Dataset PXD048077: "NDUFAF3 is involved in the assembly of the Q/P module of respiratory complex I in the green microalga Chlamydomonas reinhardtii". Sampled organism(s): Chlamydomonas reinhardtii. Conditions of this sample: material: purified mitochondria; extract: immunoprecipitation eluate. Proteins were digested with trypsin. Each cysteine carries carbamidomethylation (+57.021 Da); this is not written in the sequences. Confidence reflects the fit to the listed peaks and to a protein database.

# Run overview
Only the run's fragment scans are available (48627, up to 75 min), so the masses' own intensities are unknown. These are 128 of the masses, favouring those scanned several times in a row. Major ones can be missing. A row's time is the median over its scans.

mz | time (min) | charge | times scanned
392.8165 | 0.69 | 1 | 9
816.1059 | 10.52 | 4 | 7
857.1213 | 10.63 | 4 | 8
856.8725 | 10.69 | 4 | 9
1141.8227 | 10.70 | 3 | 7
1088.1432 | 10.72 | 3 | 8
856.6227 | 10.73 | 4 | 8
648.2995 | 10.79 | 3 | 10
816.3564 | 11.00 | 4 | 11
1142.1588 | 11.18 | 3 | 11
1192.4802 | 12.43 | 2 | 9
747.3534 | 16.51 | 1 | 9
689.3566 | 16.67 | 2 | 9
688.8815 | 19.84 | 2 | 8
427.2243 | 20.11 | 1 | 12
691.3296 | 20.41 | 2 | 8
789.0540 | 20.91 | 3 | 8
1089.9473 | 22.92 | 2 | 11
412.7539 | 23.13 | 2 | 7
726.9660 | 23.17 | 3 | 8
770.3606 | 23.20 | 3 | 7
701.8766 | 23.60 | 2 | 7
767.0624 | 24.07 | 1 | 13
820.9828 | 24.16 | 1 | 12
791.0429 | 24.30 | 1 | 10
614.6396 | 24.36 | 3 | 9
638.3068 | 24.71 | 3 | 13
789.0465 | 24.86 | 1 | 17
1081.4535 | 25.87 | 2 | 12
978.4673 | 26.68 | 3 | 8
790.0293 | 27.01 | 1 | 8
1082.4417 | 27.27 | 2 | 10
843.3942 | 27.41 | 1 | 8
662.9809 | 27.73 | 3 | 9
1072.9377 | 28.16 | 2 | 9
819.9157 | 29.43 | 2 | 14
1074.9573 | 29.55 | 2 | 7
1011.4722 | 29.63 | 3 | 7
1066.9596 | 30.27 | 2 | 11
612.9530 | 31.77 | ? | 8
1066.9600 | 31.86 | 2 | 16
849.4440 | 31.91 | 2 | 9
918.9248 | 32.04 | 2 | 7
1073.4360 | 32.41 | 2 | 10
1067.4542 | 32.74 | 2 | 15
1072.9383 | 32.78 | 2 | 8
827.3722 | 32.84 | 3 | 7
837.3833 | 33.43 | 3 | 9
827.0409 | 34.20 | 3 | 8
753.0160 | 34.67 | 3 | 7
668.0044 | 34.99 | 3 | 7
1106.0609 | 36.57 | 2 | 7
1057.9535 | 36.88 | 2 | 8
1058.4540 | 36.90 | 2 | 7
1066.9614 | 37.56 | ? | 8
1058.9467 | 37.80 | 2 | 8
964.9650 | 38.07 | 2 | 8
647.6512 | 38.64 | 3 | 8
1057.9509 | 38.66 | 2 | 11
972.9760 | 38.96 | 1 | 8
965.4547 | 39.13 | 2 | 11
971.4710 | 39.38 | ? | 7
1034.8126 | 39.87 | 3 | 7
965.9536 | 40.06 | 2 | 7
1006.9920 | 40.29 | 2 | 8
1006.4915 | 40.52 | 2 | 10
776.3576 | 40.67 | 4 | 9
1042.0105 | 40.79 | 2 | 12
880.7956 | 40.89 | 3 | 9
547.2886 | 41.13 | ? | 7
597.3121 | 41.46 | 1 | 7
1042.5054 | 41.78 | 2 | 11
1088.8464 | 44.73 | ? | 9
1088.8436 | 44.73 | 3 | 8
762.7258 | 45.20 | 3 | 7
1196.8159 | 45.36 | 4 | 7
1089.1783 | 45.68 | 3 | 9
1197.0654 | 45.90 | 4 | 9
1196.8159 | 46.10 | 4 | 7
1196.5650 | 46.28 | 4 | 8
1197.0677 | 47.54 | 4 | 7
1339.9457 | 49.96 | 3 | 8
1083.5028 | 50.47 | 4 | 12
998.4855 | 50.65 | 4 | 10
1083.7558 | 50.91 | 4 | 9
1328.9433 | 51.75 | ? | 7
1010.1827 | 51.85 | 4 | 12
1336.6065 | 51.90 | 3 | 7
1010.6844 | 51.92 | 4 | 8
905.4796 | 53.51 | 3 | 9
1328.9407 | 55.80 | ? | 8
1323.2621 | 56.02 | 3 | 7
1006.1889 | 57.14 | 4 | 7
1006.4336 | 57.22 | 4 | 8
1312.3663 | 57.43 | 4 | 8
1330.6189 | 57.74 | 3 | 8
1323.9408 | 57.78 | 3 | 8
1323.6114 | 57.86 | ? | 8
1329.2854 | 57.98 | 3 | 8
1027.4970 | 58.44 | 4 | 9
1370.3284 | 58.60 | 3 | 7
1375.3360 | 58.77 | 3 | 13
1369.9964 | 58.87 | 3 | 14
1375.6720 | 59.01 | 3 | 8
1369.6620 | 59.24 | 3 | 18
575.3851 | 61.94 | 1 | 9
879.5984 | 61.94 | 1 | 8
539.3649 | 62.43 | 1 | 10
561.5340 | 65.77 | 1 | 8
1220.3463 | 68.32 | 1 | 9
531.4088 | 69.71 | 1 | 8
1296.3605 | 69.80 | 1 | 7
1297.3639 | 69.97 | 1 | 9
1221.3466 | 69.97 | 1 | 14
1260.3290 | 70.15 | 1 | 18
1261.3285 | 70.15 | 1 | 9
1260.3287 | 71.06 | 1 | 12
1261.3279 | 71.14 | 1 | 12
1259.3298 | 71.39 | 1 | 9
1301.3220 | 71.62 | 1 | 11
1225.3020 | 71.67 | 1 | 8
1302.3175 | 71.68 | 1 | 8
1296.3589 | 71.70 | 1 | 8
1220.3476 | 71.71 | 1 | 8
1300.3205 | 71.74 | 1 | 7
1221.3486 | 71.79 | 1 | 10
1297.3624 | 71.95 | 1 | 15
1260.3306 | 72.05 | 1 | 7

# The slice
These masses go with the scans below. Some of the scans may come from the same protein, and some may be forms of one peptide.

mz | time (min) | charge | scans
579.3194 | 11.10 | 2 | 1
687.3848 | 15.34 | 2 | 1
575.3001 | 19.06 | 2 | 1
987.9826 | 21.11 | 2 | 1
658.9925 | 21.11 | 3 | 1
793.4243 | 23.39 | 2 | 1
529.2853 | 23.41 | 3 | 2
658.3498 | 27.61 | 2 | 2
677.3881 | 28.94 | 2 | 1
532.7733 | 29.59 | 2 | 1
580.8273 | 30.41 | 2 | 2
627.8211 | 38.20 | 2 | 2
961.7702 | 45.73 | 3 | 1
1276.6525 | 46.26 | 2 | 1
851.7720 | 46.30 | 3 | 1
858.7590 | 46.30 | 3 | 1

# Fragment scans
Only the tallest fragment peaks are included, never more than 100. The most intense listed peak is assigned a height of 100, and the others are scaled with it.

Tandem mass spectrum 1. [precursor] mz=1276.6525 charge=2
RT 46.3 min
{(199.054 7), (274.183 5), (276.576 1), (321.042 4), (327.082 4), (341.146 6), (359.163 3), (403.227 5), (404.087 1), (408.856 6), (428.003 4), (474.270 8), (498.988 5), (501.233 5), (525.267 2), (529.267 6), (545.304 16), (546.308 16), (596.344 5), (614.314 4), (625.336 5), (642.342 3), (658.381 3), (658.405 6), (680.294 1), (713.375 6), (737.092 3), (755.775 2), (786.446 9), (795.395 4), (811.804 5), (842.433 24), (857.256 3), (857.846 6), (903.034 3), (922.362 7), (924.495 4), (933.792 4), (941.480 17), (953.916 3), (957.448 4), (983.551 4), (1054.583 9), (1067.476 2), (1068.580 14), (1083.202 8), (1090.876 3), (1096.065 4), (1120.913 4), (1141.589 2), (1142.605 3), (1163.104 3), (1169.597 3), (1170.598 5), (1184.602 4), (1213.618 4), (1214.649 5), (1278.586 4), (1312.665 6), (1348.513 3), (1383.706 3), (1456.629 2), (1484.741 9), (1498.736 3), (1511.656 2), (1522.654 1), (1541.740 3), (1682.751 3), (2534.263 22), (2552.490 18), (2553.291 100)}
Interpreted peaks: y2 274.183, y3 403.227, y4 474.270, y5 545.304, y6 658.381, y7 786.446, y10 1068.580, y12 1312.665, y13 1383.706, y14 1498.736, b7 642.342, b8 713.375, b9 842.433, b10 941.480, b11 1054.583, b12 1169.597, b15 1484.741, b16 1541.740
Assignment: IVSAAEAAEVLDAEDGPQQIAAEVR 99%
Source protein: Uncharacterized protein (CHLRE_16g663350v5, A0A2K3CTN7)

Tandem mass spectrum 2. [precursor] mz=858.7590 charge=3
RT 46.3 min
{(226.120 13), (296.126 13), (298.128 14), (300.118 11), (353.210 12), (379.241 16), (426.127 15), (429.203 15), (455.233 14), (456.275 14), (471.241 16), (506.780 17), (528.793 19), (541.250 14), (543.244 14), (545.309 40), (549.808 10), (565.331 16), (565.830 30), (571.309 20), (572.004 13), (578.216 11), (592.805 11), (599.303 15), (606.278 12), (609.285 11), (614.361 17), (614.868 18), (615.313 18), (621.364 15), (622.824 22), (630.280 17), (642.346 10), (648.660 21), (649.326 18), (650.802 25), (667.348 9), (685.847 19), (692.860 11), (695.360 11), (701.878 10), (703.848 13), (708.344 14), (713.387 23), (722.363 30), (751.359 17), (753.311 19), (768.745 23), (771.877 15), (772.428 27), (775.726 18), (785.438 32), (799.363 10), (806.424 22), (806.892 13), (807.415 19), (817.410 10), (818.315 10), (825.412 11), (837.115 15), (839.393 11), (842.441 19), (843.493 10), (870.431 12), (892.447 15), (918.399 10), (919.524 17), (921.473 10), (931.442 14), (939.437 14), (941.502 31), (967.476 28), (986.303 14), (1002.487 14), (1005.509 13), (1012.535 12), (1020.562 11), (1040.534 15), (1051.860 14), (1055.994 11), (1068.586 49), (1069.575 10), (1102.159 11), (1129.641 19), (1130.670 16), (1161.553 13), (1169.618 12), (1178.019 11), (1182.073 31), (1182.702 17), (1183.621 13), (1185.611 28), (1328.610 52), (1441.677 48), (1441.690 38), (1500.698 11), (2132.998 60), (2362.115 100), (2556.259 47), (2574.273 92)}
Interpreted peaks: y5 545.309, y10 1068.586, y11 1183.621, y15++ 817.410, y17++ 931.442, y19++ 1002.487, y20 2132.998, y23 2362.115, b6 571.309, b7 642.346, b8 713.387, b9 842.441, b10 941.502, b12 1169.618, b8-H2O 695.360, prec 2574.273
Assignment: IVSAAEAAEVLDAEDGPQQIAAEVR with a sodium ion in place of a proton (+21.982 Da) (unlocalised) 40%
Source protein: Uncharacterized protein (CHLRE_16g663350v5, A0A2K3CTN7), if the peptide is right

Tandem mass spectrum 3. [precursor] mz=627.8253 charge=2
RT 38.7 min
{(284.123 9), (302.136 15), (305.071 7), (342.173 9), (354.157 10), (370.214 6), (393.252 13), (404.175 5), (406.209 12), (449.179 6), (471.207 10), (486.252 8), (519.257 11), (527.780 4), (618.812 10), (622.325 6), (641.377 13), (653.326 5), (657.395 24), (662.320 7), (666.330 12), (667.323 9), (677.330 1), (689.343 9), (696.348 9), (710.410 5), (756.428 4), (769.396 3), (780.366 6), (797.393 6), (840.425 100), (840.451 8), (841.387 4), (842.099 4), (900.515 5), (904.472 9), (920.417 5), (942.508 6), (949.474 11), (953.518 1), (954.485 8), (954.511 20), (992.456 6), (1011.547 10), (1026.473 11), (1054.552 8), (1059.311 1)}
Interpreted peaks: y3 393.252, y5 622.325, y6 769.396, y7 840.425, y8 953.518, y9 1054.552, y9++ 527.780, b3 302.136, b5 486.252, b3-H2O 284.123, prec-H2O++ 618.812
Assignment: AETIAFNDFVK 99%
Source protein: Obg-like ATPase 1 (CHLRE_13g562150v5, A0A2K3CYZ7)

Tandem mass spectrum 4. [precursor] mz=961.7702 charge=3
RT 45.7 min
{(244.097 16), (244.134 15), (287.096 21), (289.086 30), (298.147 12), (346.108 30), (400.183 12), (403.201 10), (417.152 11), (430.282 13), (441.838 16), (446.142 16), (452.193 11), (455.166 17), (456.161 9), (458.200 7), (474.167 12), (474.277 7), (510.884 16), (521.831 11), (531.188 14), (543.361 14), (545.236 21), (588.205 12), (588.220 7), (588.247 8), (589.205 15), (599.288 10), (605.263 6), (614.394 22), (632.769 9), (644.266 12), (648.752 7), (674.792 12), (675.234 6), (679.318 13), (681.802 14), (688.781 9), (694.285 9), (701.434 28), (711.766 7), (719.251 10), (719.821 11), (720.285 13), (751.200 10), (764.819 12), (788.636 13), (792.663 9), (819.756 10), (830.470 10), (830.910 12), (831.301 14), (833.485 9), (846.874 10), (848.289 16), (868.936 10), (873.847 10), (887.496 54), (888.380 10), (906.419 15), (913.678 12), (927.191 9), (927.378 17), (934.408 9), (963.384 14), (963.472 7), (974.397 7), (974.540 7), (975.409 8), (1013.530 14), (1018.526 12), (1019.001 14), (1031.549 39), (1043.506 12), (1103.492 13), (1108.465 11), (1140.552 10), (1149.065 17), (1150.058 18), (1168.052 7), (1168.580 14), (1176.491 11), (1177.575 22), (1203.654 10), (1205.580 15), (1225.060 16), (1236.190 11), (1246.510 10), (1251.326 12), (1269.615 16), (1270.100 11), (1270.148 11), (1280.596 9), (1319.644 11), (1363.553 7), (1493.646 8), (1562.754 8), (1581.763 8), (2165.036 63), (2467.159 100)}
Interpreted peaks: y4 430.282, y5 543.361, y6 614.394, y7 701.434, y8 830.470, y9 887.496, y10 974.540, y11 1031.549, y13 1203.654, y17++ 868.936, y20++ 1018.526, y21 2165.036, y24++ 1205.580, y25 2467.159, y26++ 1269.615, b2 289.086, b3 346.108, b4 417.152, b5 474.167, b6 531.188, b7 588.205, b8 719.251, b9 848.289, y11-H2O 1013.530, y16-H2O 1562.754, y23-H2O++ 1168.052, y25-H2O++ 1225.060, b5-H2O 456.161, int. GERD 458.200
Assignment: (ac)-MDGAGGGMELGERDFDTAGSGESALAALR 99%
Source protein: C3H1-type domain-containing protein (CHLRE_03g144947v5, A0A2K3DV62)

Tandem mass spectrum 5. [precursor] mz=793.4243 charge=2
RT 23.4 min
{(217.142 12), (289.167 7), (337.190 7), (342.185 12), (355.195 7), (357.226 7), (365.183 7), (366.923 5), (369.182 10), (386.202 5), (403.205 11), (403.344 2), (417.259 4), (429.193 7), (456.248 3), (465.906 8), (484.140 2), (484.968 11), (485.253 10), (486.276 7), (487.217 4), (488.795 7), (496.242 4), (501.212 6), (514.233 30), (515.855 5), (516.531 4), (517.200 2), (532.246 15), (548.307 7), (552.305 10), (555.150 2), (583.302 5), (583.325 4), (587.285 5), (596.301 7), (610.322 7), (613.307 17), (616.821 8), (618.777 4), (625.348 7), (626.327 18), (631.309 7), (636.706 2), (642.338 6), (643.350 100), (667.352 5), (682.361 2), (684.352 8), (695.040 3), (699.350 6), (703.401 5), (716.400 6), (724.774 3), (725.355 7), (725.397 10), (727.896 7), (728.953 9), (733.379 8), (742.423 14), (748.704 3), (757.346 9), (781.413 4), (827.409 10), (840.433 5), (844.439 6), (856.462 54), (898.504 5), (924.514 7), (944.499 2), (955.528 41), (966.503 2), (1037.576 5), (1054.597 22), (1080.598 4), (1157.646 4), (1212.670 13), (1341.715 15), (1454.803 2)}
Interpreted peaks: y3 289.167, y4 417.259, y6 643.350, y7 742.423, y8 856.462, y9 955.528, y10 1054.597, y12 1212.670, y13 1341.715, y14 1454.803, y14++ 727.896, b5 532.246, b6 631.309, b8 844.439, y6-H2O 625.348, y6-NH3 626.327, y7-NH3 725.397, y10-NH3 1037.576, b5-H2O 514.233, b6-H2O 613.307, b8-NH3 827.409, int. PEK-H2O 337.190, int. PEK 355.195
Assignment: MLEGTVVNVPEKGGR 99%
Source protein: Uncharacterized protein (CHLRE_16g663350v5, A0A2K3CTN7)

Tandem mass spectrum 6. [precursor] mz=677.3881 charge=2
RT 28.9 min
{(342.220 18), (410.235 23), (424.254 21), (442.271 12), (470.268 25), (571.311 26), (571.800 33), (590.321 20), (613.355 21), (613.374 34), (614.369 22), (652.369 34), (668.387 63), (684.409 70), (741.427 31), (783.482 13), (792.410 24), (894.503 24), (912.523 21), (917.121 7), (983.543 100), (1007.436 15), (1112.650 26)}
Interpreted peaks: y5 613.374, y6 684.409, y7 783.482, y8 912.523, b4 442.271, b5 571.311, b7 741.427, y8-H2O 894.503, b4-H2O 424.254, b6-H2O 652.369, prec-H2O++ 668.387
Assignment: ELKAEVAPDIIR 90%
Source protein: Glycerol-3-phosphate dehydrogenase [NAD(+)] (CHLRE_09g387763v5, A0A2K3DDX0)

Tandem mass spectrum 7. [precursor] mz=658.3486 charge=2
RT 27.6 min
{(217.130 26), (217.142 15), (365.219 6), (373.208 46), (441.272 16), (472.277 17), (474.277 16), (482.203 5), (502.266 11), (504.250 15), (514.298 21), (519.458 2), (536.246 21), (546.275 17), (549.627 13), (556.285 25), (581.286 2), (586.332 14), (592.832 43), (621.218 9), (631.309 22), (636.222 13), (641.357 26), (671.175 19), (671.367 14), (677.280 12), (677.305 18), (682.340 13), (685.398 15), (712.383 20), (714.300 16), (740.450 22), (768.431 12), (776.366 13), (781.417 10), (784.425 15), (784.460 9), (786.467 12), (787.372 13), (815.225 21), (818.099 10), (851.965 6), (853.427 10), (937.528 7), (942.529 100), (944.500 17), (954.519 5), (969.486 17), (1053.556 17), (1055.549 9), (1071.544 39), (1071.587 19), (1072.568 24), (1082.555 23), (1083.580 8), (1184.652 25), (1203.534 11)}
Compared with scan 5, the neutral mass is about 270.15 Da lighter. The peaks in common include scan 5's b6. Shifted by that mass: that scan's y6 to 373.208 (y3 here), y7 to 472.277 (y4 here), y10 to 784.460 (y7 here), y12 to 942.529 (y9 here), y13 to 1071.587 (y10 here).
Interpreted peaks: y3 373.208, y4 472.277, y6 685.398, y7 784.460, y9 942.529, y10 1071.587, y11 1184.652, y11++ 592.832, b6 631.309, y10-H2O 1053.556, b7-H2O 712.383
Assignment: MLEGTVVNVPEK 99%
Source protein: Uncharacterized protein (CHLRE_16g663350v5, A0A2K3CTN7)

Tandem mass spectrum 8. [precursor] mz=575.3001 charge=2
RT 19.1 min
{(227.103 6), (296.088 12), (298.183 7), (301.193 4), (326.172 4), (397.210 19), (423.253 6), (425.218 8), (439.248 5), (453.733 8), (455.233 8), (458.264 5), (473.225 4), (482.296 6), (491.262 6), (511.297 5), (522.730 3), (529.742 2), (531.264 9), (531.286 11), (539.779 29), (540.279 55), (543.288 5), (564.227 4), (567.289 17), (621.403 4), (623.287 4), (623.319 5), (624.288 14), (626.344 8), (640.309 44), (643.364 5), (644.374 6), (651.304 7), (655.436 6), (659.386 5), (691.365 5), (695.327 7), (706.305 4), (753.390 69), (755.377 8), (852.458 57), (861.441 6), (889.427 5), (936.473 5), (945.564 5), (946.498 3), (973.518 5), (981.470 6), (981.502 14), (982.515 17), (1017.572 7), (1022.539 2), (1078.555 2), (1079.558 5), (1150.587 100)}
Interpreted peaks: y3 425.218, y5 640.309, y6 753.390, y7 852.458, y8 981.502, y8++ 491.262, y9 1078.555, y9++ 539.779, b4 397.210, y5-NH3 623.287, y9-NH3++ 531.264, int. PEV 326.172
Assignment: APEVINTYSR 99%
Source protein: Small ribosomal subunit protein uS19c (CHLRE_08g375250v5, A0A2K3DHN0)

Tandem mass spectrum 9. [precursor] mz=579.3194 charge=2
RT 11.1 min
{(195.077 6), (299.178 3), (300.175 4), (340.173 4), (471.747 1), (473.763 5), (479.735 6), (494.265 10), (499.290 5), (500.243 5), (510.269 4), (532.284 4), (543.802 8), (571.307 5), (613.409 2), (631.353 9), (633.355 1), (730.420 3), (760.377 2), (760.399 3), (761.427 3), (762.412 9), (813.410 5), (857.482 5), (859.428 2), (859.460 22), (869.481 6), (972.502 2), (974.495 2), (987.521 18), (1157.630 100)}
Interpreted peaks: y4 532.284, y5 631.353, y6 760.399, y7 859.460, y8 987.521, y8++ 494.265, y9++ 543.802, b8 869.481, prec 1157.630
Assignment: AVQVEVKDNR 99%
Source protein: 30S ribosomal protein S21 (CHLRE_02g094500v5, A8I9N6)

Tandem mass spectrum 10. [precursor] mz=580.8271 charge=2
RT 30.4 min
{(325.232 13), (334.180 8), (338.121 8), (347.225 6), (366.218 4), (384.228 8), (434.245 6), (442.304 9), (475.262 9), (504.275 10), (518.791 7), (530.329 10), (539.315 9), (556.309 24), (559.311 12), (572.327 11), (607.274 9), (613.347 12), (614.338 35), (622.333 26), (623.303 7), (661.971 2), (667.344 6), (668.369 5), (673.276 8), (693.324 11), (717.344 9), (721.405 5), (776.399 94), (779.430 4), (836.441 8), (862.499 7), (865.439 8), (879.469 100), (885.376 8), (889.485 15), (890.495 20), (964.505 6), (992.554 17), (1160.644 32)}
Interpreted peaks: y4 475.262, y5 622.333, y6 721.405, y8 879.469, y9 992.554, b6 539.315, b7-H2O 668.369, prec 1160.644
Assignment: APITGVFVNSR 99%
Source protein: Serine aminopeptidase S33 domain-containing protein (CHLRE_01g028250v5, A8HQA9)

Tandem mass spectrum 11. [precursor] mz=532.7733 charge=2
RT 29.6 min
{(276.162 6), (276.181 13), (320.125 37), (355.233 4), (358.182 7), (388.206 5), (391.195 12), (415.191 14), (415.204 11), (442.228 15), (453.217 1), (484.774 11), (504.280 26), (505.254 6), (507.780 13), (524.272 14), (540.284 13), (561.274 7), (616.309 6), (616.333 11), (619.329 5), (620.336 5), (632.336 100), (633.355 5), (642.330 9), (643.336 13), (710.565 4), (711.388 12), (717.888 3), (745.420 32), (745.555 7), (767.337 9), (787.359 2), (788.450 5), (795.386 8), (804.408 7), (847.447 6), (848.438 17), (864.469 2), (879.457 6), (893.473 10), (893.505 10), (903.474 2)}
Interpreted peaks: y2 276.162, y3 391.195, y4 504.280, y5 632.336, y6 745.420, b3 320.125, b5 561.274, b4-H2O 415.204, int. IQI 355.233
Assignment: GDFIQIDTR 99%
Source protein: Uncharacterized protein (CHLRE_16g663350v5, A0A2K3CTN7)

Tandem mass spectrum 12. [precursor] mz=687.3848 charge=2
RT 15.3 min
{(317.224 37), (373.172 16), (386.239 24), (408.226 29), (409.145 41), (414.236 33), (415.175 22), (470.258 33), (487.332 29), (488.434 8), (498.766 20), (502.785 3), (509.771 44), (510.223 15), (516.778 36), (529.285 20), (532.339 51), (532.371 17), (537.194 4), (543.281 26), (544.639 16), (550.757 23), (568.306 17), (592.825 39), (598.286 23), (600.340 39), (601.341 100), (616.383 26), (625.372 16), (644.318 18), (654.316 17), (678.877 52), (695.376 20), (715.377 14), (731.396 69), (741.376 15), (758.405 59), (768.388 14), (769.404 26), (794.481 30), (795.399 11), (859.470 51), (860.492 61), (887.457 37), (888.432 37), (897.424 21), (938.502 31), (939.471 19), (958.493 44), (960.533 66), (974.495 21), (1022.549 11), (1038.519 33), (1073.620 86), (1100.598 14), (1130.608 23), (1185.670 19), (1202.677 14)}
Interpreted peaks: y3 317.224, y5 487.332, y7 731.396, y9 960.533, y10 1073.620, y11++ 601.341, b4 414.236, b7 758.405, b8 887.457, b9 958.493, b10++ 529.285, y11-NH3++ 592.825, b6-H2O 625.372, b7-NH3 741.376, a4 386.239, prec-NH3++ 678.877, int. KDE 373.172
Assignment: TAQLTKDEAVAVK 99%
Source protein: Obg-like ATPase 1 (CHLRE_13g562150v5, A0A2K3CYZ7)

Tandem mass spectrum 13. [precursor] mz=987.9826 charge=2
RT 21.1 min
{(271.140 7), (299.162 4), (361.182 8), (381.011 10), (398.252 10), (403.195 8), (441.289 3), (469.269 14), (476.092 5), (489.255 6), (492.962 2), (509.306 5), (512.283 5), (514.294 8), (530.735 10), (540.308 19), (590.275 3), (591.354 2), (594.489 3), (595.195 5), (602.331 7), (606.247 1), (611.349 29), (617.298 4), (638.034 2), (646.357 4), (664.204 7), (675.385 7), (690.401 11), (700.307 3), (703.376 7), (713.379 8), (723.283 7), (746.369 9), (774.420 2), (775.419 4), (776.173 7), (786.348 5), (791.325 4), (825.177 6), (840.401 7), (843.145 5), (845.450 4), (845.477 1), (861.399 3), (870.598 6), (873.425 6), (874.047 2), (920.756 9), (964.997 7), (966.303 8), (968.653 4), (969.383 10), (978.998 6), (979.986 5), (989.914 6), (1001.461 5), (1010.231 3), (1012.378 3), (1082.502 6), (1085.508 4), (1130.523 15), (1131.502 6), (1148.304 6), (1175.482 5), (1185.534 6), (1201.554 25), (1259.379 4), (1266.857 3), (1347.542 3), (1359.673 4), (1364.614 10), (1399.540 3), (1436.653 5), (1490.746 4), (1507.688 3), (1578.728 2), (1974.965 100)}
Interpreted peaks: y3 361.182, y5 617.298, y7 873.425, y8 1001.461, y9 1130.523, y10 1201.554, y11 1364.614, b6 469.269, b7 540.308, b8 611.349, b9 774.420, b10 845.450, b12-NH3 1085.508, prec-H2O++ 978.998, prec 1974.965
Assignment: VGAAVAAAYAEQQQQQGER 99%
Source protein: Pseudouridine-5'-phosphate glycosidase (CHLRE_02g144000v5, A0A2K3E3X7)

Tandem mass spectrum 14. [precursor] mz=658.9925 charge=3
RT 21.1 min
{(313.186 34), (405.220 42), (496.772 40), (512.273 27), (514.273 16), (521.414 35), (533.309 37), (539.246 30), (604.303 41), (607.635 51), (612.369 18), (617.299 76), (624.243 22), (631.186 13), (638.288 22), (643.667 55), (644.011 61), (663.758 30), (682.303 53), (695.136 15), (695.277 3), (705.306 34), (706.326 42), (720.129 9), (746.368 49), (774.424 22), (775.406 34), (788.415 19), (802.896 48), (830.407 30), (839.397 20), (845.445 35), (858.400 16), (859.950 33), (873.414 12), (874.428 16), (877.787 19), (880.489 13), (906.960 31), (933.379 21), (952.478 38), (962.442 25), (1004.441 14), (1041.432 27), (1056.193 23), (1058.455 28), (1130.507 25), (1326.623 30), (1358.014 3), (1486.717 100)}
The same neutral mass as scan 13, at another charge and at about the same time. Shared peaks include that scan's b9, b10, y5, y7 and y9.
Interpreted peaks: y5 617.299, y7 873.414, y9 1130.507, y16++ 874.428, b9 774.424, b10 845.445, b15 1486.717
Assignment: VGAAVAAAYAEQQQQQGER 90%
Source protein: Pseudouridine-5'-phosphate glycosidase (CHLRE_02g144000v5, A0A2K3E3X7)

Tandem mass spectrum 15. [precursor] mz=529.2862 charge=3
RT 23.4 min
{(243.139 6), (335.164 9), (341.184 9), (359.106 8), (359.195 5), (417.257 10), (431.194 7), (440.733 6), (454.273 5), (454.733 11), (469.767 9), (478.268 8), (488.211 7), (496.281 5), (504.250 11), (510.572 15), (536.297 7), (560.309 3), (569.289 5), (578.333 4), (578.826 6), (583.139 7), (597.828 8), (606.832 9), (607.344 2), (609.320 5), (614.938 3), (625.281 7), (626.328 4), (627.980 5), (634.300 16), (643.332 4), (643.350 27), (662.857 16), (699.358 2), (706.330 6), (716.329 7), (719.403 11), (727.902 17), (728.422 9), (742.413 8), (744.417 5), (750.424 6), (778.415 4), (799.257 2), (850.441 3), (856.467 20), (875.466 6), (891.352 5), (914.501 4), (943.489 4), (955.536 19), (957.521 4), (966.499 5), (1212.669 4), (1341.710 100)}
The same neutral mass as scan 5, in a different charge state and at about the same time. Recurring here: scan 5's y4, y6, y7, y8, y9, y12, y13 and y14++.
Interpreted peaks: y4 417.257, y6 643.350, y7 742.413, y8 856.467, y9 955.536, y9++ 478.268, y11++ 578.333, y12 1212.669, y12++ 606.832, y13 1341.710, y14++ 727.902, b4 431.194, b9 943.489, y6-NH3 626.328, y12-H2O++ 597.828
Assignment: MLEGTVVNVPEKGGR 99%
Source protein: Uncharacterized protein (CHLRE_16g663350v5, A0A2K3CTN7)

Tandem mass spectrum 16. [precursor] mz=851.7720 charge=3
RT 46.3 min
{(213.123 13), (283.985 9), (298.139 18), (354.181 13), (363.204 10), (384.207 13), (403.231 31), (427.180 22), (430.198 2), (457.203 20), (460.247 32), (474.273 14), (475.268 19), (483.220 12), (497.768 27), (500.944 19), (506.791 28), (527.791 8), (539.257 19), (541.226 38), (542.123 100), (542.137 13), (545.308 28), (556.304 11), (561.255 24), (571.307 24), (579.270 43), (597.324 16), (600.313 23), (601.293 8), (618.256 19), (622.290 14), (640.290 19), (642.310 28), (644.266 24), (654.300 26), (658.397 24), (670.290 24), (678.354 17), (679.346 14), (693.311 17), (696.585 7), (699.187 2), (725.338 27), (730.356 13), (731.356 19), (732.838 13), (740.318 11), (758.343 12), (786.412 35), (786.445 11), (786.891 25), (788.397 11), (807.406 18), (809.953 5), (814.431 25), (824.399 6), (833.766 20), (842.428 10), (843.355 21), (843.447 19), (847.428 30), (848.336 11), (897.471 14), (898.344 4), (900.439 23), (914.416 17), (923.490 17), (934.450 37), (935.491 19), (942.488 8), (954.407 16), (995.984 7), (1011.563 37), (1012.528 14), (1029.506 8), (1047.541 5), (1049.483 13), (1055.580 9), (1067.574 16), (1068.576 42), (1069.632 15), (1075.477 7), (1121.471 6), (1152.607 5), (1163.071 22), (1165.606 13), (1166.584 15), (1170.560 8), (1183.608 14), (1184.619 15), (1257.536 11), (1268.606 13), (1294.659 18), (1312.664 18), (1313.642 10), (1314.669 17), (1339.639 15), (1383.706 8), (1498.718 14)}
Interpreted peaks: y3 403.231, y4 474.273, y5 545.308, y6 658.397, y7 786.445, y9 1011.563, y10 1068.576, y11 1183.608, y12 1312.664, y13 1383.706, y14 1498.718, y23++ 1170.560, b6 571.307, b9 842.428, y8-NH3 897.471, y9-NH3++ 497.768, y11-H2O 1165.606, y11-NH3 1166.584, y12-H2O 1294.659, y16-NH3++ 847.428, b9-H2O 824.399, b10-H2O 923.490, a9 814.431, int. PQQ 354.181, y11 isotope 1184.619
Assignment: IVSAAEAAEVLDAEDGPQQIAAEVR selected as M+1 99%
Source protein: Uncharacterized protein (CHLRE_16g663350v5, A0A2K3CTN7)

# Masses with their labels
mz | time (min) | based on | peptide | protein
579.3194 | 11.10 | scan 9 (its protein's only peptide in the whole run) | AVQVEVKDNR | 30S ribosomal protein S21 (A8I9N6) (rests on one peptide)
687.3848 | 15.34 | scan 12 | TAQLTKDEAVAVK | Obg-like ATPase 1 (A0A2K3CYZ7)
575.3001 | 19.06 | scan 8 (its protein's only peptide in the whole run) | APEVINTYSR | Small ribosomal subunit protein uS19c (A0A2K3DHN0) (rests on one peptide)
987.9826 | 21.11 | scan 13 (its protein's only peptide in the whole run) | VGAAVAAAYAEQQQQQGER | Pseudouridine-5'-phosphate glycosidase (A0A2K3E3X7) (rests on one peptide)
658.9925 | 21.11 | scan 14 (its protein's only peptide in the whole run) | VGAAVAAAYAEQQQQQGER | Pseudouridine-5'-phosphate glycosidase (A0A2K3E3X7) (rests on one peptide)
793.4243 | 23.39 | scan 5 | MLEGTVVNVPEKGGR | Uncharacterized protein (A0A2K3CTN7)
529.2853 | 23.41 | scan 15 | MLEGTVVNVPEKGGR | Uncharacterized protein (A0A2K3CTN7)
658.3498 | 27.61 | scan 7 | MLEGTVVNVPEK | Uncharacterized protein (A0A2K3CTN7)
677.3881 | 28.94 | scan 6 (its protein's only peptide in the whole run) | ELKAEVAPDIIR | Glycerol-3-phosphate dehydrogenase [NAD(+)] (A0A2K3DDX0) (rests on one peptide)
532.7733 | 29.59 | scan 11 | GDFIQIDTR | Uncharacterized protein (A0A2K3CTN7)
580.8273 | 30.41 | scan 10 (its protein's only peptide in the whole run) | APITGVFVNSR | Serine aminopeptidase S33 domain-containing protein (A8HQA9) (rests on one peptide)
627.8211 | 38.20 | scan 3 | AETIAFNDFVK | Obg-like ATPase 1 (A0A2K3CYZ7)
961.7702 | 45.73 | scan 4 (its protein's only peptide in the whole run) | (ac)-MDGAGGGMELGERDFDTAGSGESALAALR | C3H1-type domain-containing protein (A0A2K3DV62) (rests on one peptide)
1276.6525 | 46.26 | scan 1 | IVSAAEAAEVLDAEDGPQQIAAEVR | Uncharacterized protein (A0A2K3CTN7)
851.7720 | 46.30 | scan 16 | IVSAAEAAEVLDAEDGPQQIAAEVR selected as M+1 | Uncharacterized protein (A0A2K3CTN7)
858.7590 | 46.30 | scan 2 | IVSAAEAAEVLDAEDGPQQIAAEVR with a sodium ion in place of a proton (+21.982 Da) (unlocalised) (only a guess) | Uncharacterized protein (A0A2K3CTN7), if the peptide is right

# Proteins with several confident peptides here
- Scans 1, 5, 7, 11, 15 and 16: 4 peptides of Uncharacterized protein (CHLRE_16g663350v5, A0A2K3CTN7). These scans cover residues 359-373, 378-386 and 561-585 of its 585 residues. Scan 2 may belong here too.
- Scans 3 and 12: 2 peptides of Obg-like ATPase 1 (CHLRE_13g562150v5, A0A2K3CYZ7). These scans cover residues 216-228 and 359-369 of its 403 residues.